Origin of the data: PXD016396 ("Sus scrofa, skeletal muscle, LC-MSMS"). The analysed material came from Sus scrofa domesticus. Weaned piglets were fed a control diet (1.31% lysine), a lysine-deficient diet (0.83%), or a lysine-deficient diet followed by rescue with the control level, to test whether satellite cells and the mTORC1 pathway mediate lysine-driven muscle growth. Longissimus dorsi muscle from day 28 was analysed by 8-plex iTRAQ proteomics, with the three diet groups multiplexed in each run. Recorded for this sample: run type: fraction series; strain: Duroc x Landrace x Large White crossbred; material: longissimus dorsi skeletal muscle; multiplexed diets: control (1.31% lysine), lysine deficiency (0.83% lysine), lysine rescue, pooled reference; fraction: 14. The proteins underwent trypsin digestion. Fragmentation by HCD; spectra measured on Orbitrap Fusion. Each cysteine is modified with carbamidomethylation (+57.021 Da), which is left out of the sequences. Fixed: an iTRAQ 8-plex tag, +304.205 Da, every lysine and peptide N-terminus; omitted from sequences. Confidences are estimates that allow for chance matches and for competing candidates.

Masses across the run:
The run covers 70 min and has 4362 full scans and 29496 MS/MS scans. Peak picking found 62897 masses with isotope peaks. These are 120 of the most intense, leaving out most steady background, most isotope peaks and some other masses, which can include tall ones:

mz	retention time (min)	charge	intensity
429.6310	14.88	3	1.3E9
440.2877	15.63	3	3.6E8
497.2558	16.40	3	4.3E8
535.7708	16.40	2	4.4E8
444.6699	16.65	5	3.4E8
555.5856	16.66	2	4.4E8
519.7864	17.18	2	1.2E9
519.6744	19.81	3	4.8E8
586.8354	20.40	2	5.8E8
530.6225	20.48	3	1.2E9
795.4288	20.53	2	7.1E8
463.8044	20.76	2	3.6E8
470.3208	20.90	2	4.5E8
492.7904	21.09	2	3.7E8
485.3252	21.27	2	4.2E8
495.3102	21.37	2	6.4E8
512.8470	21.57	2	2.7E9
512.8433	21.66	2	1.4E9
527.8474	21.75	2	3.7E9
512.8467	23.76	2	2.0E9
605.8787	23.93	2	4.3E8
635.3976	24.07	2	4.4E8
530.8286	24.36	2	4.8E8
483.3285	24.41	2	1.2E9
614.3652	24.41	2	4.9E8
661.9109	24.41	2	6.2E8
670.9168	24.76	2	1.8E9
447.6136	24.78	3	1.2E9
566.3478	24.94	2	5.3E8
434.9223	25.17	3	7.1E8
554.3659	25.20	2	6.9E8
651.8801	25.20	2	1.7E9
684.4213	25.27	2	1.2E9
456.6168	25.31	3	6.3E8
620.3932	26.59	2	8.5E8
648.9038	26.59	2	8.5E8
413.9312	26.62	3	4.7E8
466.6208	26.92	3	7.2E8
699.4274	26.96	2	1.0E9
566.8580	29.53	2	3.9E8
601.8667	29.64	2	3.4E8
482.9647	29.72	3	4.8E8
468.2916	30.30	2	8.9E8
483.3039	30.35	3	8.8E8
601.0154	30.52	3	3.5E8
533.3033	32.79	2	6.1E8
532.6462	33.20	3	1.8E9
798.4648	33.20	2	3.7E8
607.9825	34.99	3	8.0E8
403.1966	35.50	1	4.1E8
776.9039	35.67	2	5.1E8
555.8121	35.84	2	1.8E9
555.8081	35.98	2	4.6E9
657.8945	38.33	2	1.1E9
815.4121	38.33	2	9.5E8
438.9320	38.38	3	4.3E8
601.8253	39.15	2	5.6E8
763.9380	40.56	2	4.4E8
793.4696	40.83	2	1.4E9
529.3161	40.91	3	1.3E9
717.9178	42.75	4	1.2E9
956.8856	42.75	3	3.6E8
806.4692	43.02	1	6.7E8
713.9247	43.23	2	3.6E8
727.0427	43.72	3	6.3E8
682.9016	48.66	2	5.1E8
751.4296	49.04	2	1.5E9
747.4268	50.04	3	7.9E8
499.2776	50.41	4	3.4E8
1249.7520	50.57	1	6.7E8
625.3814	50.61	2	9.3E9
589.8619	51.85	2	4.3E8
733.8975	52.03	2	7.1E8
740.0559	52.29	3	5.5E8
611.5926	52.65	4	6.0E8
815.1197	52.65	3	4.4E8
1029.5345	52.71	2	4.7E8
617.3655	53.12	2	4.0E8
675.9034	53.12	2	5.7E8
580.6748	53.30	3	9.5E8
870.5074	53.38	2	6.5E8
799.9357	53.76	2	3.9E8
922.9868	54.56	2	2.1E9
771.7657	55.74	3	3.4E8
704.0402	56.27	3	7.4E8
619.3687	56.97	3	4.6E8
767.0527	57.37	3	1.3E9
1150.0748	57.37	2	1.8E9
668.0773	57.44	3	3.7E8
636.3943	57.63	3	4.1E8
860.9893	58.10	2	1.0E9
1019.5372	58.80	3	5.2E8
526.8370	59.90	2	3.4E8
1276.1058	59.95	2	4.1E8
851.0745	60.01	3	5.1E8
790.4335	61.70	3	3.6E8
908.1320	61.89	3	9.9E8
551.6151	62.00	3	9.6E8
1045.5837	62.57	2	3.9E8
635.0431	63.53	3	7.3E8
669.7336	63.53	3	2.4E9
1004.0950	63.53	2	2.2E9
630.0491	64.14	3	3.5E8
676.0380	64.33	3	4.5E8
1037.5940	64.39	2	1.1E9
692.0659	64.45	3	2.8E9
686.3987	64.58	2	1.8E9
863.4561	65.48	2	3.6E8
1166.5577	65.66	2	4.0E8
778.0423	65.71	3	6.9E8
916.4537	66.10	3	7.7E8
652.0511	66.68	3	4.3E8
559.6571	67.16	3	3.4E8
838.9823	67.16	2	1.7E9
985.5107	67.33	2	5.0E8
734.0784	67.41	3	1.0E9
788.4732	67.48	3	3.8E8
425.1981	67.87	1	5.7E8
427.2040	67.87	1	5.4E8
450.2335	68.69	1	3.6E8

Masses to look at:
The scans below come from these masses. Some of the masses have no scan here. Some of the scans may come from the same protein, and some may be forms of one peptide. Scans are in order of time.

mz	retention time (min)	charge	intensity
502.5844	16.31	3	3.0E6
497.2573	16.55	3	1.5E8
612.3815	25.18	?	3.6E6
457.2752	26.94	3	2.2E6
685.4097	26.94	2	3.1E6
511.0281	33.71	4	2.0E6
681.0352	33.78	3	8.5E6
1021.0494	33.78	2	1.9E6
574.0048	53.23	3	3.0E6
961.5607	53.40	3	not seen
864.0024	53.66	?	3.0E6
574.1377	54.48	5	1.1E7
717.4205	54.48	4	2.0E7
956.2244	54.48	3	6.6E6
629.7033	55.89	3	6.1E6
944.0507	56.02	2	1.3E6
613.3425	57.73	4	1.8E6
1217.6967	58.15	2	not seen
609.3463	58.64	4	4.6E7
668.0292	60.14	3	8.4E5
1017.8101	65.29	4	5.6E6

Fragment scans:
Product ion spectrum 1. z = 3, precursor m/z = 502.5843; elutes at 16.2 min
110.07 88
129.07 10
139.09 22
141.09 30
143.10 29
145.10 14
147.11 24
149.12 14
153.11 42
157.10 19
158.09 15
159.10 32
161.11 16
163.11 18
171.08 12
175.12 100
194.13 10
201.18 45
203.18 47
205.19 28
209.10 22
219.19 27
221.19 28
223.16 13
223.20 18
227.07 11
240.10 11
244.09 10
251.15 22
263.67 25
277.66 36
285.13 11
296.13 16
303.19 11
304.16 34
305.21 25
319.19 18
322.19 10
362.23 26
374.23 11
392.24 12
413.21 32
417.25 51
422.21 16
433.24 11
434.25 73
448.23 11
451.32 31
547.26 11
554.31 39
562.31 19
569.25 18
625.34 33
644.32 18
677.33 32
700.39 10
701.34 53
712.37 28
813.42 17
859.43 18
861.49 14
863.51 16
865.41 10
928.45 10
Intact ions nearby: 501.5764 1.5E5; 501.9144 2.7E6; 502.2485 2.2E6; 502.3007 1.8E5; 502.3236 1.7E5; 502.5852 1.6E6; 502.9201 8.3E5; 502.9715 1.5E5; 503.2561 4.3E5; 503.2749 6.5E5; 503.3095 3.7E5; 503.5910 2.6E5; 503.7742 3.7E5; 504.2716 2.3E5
Peak labels: none
Candidate: not identified

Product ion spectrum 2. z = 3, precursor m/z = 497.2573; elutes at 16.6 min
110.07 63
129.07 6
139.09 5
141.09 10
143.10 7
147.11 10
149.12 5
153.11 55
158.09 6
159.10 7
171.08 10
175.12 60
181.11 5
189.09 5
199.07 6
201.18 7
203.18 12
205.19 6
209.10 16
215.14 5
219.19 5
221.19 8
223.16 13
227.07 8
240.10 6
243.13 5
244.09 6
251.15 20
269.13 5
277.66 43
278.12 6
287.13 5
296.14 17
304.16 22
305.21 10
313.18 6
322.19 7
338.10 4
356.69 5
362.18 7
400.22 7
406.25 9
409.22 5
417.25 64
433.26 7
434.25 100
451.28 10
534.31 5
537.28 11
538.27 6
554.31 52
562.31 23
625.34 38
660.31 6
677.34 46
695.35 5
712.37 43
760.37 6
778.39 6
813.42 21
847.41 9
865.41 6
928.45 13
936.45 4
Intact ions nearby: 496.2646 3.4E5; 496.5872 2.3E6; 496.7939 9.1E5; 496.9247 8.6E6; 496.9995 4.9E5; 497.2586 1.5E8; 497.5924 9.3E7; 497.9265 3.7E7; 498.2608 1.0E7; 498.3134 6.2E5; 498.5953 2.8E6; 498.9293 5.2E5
Peak labels: {"175.12": "y1", "304.16": "y2", "417.25": "y3", "554.31": "y4", "277.66": "y4(2+)", "625.34": "y5", "313.18": "y5(2+)", "712.37": "y6", "356.69": "y6(2+)", "813.42": "y7", "928.45": "y8", "434.25": "b1", "562.31": "b2", "677.34": "b3", "778.39": "b4", "865.41": "b5", "936.45": "b6", "158.09": "y1-NH3", "287.13": "y2-NH3", "400.22": "y3-NH3", "537.28": "y4-NH3", "695.35": "y6-NH3", "660.31": "b3-NH3", "847.41": "b5-H2O", "534.31": "a2", "171.08": "TS-H2O internal", "181.11": "AH-CO internal", "189.09": "TS internal", "209.10": "AH internal", "215.14": "LE-CO internal", "223.16": "HL-CO internal", "243.13": "LE internal", "244.09": "QD internal", "251.15": "HL internal", "278.12": "SAH-H2O internal", "296.14": "SAH internal", "322.19": "AHL internal", "409.22": "SAHL internal", "110.07": "Imm-H"}
Candidate: EQDTSAHLER
Assignment confidence: 99%

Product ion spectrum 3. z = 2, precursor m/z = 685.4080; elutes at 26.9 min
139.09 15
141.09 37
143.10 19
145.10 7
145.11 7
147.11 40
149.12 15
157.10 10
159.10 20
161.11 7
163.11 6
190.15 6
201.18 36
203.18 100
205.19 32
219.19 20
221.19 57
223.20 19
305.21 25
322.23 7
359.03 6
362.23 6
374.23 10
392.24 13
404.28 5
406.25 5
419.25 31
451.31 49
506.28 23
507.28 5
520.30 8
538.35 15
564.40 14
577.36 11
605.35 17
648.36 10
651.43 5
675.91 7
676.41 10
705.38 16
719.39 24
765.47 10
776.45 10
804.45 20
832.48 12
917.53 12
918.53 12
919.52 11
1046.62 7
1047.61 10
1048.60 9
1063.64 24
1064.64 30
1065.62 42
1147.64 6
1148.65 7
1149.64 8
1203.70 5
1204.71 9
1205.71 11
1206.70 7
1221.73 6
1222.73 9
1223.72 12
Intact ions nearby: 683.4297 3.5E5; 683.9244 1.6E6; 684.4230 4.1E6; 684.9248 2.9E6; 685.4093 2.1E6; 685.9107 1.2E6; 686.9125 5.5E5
Peak labels: {"451.31": "y1", "538.35": "y2", "651.43": "y3", "765.47": "y4", "392.24": "b1", "506.28": "b2", "605.35": "b3", "719.39": "b4", "832.48": "b5", "919.52": "b6", "374.23": "y4-H2O(2+)", "577.36": "a3", "676.41": "prec-H2O(2+)"}
Candidate: SNVNLSK
Assignment confidence: 99%

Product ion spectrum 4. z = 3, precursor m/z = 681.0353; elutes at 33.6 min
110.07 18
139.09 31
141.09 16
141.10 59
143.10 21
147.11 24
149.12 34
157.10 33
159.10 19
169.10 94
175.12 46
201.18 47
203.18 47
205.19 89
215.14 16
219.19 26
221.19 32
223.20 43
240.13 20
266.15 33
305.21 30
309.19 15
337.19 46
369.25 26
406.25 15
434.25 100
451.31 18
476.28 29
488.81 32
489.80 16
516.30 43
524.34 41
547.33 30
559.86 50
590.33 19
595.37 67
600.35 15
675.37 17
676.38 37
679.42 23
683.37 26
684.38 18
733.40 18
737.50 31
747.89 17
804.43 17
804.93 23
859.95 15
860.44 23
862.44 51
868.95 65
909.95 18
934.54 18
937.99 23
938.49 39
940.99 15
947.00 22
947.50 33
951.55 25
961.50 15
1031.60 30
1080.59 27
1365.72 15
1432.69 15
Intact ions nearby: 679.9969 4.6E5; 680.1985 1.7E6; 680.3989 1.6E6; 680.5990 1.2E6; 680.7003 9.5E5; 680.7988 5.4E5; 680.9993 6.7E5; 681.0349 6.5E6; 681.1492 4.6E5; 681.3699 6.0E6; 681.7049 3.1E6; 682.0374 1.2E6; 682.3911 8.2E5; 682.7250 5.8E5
Peak labels: {"175.12": "y1", "951.55": "y5", "476.28": "y5(2+)", "1080.59": "y6", "590.33": "y7(2+)", "1365.72": "y9", "683.37": "y9(2+)", "747.89": "y10(2+)", "804.43": "y11(2+)", "434.25": "b1", "547.33": "b2", "676.38": "b3", "733.40": "b4", "862.44": "b5", "961.50": "b6", "934.54": "y5-NH3", "406.25": "a1", "675.37": "prec-NH3(3+)", "804.93": "y11(2+) 13C"}
Candidate: ELEGEVESEQKR
Assignment confidence: 99%

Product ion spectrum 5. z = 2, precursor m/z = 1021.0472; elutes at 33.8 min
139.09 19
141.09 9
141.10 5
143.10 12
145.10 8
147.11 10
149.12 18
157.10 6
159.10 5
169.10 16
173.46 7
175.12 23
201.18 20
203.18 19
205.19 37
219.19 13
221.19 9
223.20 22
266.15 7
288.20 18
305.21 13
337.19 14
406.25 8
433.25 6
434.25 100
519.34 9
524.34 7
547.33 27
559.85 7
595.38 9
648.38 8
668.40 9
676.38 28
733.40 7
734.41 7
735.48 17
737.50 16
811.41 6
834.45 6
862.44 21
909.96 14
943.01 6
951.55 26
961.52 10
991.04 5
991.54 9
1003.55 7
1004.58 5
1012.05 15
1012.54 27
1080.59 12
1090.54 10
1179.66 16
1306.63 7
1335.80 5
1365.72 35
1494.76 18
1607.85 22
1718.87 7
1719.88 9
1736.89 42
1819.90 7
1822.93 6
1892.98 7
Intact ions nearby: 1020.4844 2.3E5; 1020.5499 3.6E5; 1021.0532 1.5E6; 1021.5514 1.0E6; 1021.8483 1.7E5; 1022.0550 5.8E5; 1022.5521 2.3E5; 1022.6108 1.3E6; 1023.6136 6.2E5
The same neutral mass as scan 4, at another charge and at about the same time. Shared peaks include that scan's b3, b4, b5, b6, y1, y5, y6 and y9.
Peak labels: {"175.12": "y1", "735.48": "y3", "951.55": "y5", "1080.59": "y6", "1179.66": "y7", "1365.72": "y9", "1494.76": "y10", "1607.85": "y11", "434.25": "b1", "547.33": "b2", "676.38": "b3", "733.40": "b4", "862.44": "b5", "961.52": "b6", "1090.54": "b7", "1306.63": "b9", "406.25": "a1", "519.34": "a2", "648.38": "a3", "834.45": "a5", "1012.05": "prec-H2O(2+)", "1012.54": "prec-NH3(2+)"}
Candidate: ELEGEVESEQKR
Assignment confidence: 99%

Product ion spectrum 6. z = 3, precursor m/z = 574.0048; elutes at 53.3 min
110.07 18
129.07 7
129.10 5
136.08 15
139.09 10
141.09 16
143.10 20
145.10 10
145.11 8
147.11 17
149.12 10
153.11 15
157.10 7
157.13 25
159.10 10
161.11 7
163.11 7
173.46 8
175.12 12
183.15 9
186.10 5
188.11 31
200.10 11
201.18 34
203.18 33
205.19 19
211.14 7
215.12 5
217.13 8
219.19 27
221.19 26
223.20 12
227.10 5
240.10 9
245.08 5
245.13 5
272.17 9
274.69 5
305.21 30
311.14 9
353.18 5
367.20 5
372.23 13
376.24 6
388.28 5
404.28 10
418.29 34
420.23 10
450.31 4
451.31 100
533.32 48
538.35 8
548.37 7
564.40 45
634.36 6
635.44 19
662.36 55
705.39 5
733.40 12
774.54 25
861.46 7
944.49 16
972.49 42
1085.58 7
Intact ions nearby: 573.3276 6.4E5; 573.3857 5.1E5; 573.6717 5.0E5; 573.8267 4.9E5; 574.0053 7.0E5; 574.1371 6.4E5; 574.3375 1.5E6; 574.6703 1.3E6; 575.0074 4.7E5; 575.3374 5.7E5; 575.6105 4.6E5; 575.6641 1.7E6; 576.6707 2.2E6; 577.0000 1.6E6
Peak labels: {"451.31": "y1", "564.40": "y2", "635.44": "y3", "418.29": "b1", "533.32": "b2", "662.36": "b3", "733.40": "b4", "972.49": "b6", "1085.58": "b7", "634.36": "a3", "944.49": "a6", "353.18": "E[Dehydrated]QL internal"}
Candidate: LDEAE[Dehydrated]QLALK
Assignment confidence: 45%
Other candidates: LDEAE[Dehydrated]QIALK 45%

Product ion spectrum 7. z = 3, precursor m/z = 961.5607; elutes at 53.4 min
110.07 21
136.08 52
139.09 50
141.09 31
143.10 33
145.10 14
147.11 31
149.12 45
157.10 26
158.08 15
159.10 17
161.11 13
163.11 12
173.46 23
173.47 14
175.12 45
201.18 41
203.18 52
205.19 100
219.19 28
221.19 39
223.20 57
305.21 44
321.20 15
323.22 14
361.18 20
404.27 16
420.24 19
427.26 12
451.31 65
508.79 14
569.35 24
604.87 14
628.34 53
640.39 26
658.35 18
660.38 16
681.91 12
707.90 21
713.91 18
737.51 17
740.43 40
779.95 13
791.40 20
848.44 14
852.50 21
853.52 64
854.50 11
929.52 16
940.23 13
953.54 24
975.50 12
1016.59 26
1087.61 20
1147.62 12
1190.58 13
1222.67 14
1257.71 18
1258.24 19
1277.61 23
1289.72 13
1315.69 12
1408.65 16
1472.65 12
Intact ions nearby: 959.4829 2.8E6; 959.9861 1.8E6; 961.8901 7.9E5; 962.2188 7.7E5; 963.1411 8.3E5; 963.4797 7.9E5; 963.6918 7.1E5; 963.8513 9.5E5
Peak labels: {"451.31": "y1", "737.51": "b1", "569.35": "b5(2+)", "604.87": "b6(2+)", "640.39": "b7(2+)", "713.91": "b8(2+)", "940.23": "prec-CH4SO(3+)"}
Candidate: KAITDAAM[Oxidation]MAEELKK
Assignment confidence: 80%
Other candidates: KAITDAAMM[Oxidation]AEELKK 10%

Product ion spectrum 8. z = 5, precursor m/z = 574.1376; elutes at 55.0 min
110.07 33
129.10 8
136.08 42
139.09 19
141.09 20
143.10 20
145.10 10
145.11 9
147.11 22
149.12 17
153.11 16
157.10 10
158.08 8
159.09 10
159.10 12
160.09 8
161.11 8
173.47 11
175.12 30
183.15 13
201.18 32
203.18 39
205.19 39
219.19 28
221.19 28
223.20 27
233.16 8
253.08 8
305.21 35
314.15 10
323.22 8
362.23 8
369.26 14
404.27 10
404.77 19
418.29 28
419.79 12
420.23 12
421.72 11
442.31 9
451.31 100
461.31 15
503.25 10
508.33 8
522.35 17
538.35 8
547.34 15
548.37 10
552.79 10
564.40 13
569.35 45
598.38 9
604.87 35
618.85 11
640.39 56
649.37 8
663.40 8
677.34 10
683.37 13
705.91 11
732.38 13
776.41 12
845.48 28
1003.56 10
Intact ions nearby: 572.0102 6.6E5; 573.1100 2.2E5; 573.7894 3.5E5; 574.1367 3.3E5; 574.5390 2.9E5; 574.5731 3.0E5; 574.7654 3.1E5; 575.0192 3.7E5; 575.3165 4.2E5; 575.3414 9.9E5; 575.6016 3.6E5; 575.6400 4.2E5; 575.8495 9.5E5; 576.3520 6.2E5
Peak labels: {"451.31": "y1", "442.31": "y2(2+)", "663.40": "y6(2+)", "649.37": "y12(3+)", "369.26": "b1(2+)", "404.77": "b2(2+)", "461.31": "b3(2+)", "569.35": "b5(2+)", "604.87": "b6(2+)", "640.39": "b7(2+)", "705.91": "b8(2+)", "305.21": "intact tag"}
Candidate: KAITDAAMMAEELKK
Assignment confidence: 99%

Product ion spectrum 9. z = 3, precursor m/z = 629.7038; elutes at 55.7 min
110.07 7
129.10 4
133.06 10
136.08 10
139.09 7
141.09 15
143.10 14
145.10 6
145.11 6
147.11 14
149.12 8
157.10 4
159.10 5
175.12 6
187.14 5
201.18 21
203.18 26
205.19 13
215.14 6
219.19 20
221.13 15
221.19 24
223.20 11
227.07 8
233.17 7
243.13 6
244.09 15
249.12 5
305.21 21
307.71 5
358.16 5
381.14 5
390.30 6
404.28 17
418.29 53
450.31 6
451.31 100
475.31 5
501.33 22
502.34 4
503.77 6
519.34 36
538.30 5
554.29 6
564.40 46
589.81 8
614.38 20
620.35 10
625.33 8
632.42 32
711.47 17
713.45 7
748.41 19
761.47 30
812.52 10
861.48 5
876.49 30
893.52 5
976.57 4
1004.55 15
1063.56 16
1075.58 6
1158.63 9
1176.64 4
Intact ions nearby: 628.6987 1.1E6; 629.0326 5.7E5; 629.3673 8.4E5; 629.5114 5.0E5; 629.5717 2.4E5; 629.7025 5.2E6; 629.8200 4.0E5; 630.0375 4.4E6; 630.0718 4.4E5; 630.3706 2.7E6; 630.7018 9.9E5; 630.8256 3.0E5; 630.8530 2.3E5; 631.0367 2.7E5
Peak labels: {"451.31": "y1", "564.40": "y2", "711.47": "y3", "812.52": "y4", "418.29": "b1", "519.34": "b2", "632.42": "b3", "761.47": "b4", "876.49": "b5", "1004.55": "b6", "1075.58": "b7", "1176.64": "b8", "501.33": "b2-H2O", "1158.63": "b8-H2O", "390.30": "a1", "221.13": "TF-CO internal", "243.13": "LE internal", "244.09": "DQ internal", "249.12": "TF internal", "358.16": "LED internal"}
Candidate: LTLEDQATFIK
Assignment confidence: 99%
Probably mixed in: VTDQISDIVYK/3 at m/z 630.36, with y2 614.38, b3 620.35, y3 713.45, b4 748.41, b7 1063.56

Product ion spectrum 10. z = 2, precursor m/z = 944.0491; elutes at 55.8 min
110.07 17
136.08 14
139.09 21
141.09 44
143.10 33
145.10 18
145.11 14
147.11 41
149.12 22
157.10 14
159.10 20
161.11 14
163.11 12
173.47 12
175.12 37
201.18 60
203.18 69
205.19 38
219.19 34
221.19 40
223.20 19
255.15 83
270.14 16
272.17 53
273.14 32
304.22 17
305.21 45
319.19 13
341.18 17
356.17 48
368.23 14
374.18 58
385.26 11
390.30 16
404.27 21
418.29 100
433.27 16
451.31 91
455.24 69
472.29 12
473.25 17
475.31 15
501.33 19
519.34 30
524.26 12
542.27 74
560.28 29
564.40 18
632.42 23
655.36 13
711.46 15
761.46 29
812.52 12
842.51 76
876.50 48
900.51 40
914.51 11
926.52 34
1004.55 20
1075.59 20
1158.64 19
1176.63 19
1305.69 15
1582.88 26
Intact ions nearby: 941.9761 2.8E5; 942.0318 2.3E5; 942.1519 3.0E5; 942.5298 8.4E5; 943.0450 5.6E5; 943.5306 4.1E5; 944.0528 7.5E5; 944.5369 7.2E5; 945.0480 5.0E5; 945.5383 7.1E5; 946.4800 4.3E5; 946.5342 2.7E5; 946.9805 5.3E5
Same neutral mass as scan 9, at another charge and at about the same time. Shared peaks include that scan's b5, b6, b7, b8, y1, y2, y3 and y4.
Peak labels: {"451.31": "y1", "564.40": "y2", "711.46": "y3", "812.52": "y4", "418.29": "b1", "519.34": "b2", "632.42": "b3", "761.46": "b4", "876.50": "b5", "1004.55": "b6", "1075.59": "b7", "1176.63": "b8", "433.27": "y5-H2O(2+)", "501.33": "b2-H2O", "1158.64": "b8-H2O", "1305.69": "b9-H2O", "390.30": "a1", "305.21": "intact tag"}
Candidate: LTLEDQATFIK
Assignment confidence: 99%

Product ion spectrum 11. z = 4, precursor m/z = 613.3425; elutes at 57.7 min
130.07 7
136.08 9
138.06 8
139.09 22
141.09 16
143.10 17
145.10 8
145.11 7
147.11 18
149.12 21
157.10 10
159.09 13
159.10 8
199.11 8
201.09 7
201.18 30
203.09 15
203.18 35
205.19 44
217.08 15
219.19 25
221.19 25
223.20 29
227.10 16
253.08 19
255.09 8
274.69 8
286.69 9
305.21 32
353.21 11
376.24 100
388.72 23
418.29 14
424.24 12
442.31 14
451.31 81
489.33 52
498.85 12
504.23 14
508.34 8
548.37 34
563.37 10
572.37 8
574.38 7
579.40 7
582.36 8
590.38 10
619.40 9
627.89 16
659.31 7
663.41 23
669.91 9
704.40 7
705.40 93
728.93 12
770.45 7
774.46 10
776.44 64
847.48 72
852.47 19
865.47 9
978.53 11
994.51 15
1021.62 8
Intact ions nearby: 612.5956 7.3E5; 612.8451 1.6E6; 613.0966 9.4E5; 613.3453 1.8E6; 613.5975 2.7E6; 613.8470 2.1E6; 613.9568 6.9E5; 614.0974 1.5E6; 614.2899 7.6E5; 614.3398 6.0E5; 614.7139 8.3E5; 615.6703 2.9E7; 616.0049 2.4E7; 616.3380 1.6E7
Compared with scan 8, this peptide measures about 416.31 Da lighter. The peaks in common include that scan's y1, y2(2+) and y6(2+).
Peak labels: {"451.31": "y1", "442.31": "y2(2+)", "498.85": "y3(2+)", "563.37": "y4(2+)", "627.89": "y5(2+)", "663.41": "y6(2+)", "728.93": "y7(2+)", "376.24": "b1", "489.33": "b2", "590.38": "b3", "705.40": "b4", "776.44": "b5", "847.48": "b6", "994.51": "b7", "572.37": "b3-H2O", "201.09": "AE internal", "203.09": "MA internal", "217.08": "TD internal"}
Candidate: AITDAAM[Oxidation]MAEELKK
Assignment confidence: 95%
Other candidates: AITDAAMM[Oxidation]AEELKK 5%

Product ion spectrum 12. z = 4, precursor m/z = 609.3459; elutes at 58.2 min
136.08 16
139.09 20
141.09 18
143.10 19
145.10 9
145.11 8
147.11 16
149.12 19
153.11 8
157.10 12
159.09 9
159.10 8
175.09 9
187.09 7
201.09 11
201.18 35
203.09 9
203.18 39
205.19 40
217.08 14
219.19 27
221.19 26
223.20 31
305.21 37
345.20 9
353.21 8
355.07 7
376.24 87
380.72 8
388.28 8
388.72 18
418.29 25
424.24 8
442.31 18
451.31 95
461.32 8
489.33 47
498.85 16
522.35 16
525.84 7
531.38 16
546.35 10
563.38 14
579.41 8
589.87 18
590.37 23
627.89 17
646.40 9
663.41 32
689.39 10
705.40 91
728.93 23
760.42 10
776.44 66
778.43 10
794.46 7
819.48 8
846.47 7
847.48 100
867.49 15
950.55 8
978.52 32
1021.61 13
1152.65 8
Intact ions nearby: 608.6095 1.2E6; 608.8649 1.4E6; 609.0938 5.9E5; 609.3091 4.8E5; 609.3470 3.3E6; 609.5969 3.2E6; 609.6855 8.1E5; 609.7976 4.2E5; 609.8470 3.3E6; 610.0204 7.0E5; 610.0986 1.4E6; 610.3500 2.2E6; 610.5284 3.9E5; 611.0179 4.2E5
Against scan 11, the neutral mass is about 15.99 Da lighter. Shared peaks include scan 11's b6, y1, y2(2+), y3(2+), y4(2+), y5(2+), y6(2+) and y7(2+). Shifted by that mass: scan 11's b7 to 978.52.
Peak labels: {"451.31": "y1", "442.31": "y2(2+)", "498.85": "y3(2+)", "563.38": "y4(2+)", "627.89": "y5(2+)", "663.41": "y6(2+)", "728.93": "y7(2+)", "794.46": "y8(2+)", "376.24": "b1", "489.33": "b2", "590.37": "b3", "705.40": "b4", "776.44": "b5", "847.48": "b6", "978.52": "b7", "819.48": "a6", "175.09": "AM-CO internal", "201.09": "AE internal", "203.09": "AM internal", "217.08": "TD internal"}
Candidate: AITDAAMMAEELKK
Assignment confidence: 99%

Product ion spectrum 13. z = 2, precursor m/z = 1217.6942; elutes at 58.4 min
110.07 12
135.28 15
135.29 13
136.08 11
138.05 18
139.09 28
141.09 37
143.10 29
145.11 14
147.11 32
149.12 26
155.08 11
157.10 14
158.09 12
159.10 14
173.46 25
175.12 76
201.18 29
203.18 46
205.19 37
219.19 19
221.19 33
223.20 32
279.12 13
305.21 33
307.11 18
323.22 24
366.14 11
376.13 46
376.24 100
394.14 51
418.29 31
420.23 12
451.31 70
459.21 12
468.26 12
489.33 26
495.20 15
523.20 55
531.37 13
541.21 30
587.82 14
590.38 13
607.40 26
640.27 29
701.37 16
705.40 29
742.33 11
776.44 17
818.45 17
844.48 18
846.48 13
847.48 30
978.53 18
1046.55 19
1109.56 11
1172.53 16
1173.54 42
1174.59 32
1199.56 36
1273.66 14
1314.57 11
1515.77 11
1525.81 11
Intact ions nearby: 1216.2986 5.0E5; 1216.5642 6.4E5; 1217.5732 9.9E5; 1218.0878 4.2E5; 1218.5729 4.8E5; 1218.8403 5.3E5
Same neutral mass as scan 12, in a different charge state and at about the same time. Recurring here: that scan's b1, b2, b3, b4, b5, b6, b7 and y1.
Peak labels: {"451.31": "y1", "376.24": "b1", "489.33": "b2", "590.38": "b3", "705.40": "b4", "776.44": "b5", "847.48": "b6", "978.53": "b7", "1109.56": "b8", "305.21": "intact tag"}
Candidate: AITDAAMMAEELKK
Assignment confidence: 99%

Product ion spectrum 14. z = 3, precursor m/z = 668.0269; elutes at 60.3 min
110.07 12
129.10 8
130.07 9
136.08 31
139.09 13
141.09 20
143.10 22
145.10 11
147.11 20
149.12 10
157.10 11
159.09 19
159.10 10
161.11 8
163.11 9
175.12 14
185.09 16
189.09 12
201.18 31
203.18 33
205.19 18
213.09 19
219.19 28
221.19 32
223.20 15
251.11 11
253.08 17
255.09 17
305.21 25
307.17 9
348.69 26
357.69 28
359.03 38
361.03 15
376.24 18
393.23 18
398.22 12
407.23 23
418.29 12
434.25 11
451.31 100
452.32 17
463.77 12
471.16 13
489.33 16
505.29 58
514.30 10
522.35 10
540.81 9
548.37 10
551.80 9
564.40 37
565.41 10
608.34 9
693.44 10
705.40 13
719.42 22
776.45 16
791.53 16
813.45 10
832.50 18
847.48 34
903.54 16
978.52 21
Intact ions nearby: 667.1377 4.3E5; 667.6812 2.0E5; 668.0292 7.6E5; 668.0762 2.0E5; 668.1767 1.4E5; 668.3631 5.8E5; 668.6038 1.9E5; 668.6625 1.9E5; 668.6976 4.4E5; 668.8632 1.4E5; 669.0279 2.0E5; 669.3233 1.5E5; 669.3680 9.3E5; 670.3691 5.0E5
Compared with scan 12, this peptide measures about 432.30 Da lighter. The peaks in common include that scan's b1, b2, b4, b5, b6, b7 and y1.
Peak labels: {"451.31": "y1", "564.40": "y2", "693.44": "y3", "376.24": "b1", "489.33": "b2", "705.40": "b4", "776.45": "b5", "847.48": "b6", "978.52": "b7", "305.21": "intact tag"}
Candidate: AITDAAMMAEELK
Assignment confidence: 99%

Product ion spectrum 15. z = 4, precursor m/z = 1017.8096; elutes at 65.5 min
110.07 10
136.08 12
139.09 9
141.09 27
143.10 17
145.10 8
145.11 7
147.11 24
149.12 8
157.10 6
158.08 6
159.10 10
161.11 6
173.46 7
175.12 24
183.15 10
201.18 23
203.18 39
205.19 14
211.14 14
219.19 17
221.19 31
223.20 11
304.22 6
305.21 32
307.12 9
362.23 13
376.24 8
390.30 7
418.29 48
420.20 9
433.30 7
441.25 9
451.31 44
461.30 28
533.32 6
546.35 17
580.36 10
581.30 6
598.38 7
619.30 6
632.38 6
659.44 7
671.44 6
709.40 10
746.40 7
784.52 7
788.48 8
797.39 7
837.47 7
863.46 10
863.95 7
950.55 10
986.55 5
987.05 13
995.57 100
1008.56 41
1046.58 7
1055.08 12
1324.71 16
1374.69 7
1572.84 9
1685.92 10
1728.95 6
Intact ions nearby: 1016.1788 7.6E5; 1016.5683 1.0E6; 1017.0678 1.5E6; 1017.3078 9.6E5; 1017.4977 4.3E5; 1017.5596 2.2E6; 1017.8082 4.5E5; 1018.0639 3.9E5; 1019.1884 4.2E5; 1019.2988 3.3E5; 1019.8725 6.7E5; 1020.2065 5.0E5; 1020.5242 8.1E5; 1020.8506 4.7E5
Peak labels: {"451.31": "y1", "580.36": "y2", "709.40": "y3", "950.55": "y5", "362.23": "b1", "461.30": "b2", "671.44": "b4", "784.52": "b5", "1055.08": "b14(2+)", "1046.58": "b14-NH3(2+)", "433.30": "a2"}
Candidate: GVPIIFADELDDSKPPPSSSMPLILQEEK as its M+3 isotope
Assignment confidence: 90%

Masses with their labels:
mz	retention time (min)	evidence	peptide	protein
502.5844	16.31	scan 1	no label	-
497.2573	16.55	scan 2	EQDTSAHLER	MYH1 (or a close relative)
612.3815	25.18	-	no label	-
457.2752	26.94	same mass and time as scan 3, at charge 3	SNVNLSK	MYH1 (or a close relative)
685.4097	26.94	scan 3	SNVNLSK	MYH1 (or a close relative)
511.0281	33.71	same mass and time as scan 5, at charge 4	ELEGEVESEQKR	MYH1 (or a close relative)
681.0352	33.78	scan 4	ELEGEVESEQKR	MYH1 (or a close relative)
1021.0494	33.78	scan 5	ELEGEVESEQKR	MYH1 (or a close relative)
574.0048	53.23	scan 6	LDEAE[Dehydrated]QLALK (I or L uncertain)	MYH1 (or a close relative)
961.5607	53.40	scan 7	KAITDAAM[Oxidation]MAEELKK (site uncertain)	MYH1 (or a close relative)
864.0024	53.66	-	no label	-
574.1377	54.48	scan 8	KAITDAAMMAEELKK	MYH1 (or a close relative)
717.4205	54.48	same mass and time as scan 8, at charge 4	KAITDAAMMAEELKK	MYH1 (or a close relative)
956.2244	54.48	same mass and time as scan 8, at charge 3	KAITDAAMMAEELKK	MYH1 (or a close relative)
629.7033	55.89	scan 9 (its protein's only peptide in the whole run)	LTLEDQATFIK	DAG1 (rests on one peptide)
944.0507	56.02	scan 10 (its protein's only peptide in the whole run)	LTLEDQATFIK	DAG1 (rests on one peptide)
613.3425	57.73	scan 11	AITDAAM[Oxidation]MAEELKK (site uncertain)	MYH1 (or a close relative)
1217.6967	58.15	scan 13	AITDAAMMAEELKK	MYH1 (or a close relative)
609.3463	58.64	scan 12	AITDAAMMAEELKK	MYH1 (or a close relative)
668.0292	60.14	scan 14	AITDAAMMAEELK	MYH1 (or a close relative)
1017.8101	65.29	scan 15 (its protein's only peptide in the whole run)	GVPIIFADELDDSKPPPSSSMPLILQEEK as its M+3 isotope	DAG1 (rests on one peptide)

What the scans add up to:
- Scans 2, 3, 4, 5, 6, 7, 8, 11, 12, 13 and 14: 7 peptides of Myosin-1 (MYH1, Q9TV61). These scans cover residues 1761-1785, 1801-1810, 1825-1836 and 1893-1899 of its 1939 residues. Each could also come from a close relative.
- Scans 9, 10 and 15: 2 peptides of Dystroglycan 1 (DAG1, Q29243). These scans cover residues 765-775 and 777-805 of its 877 residues.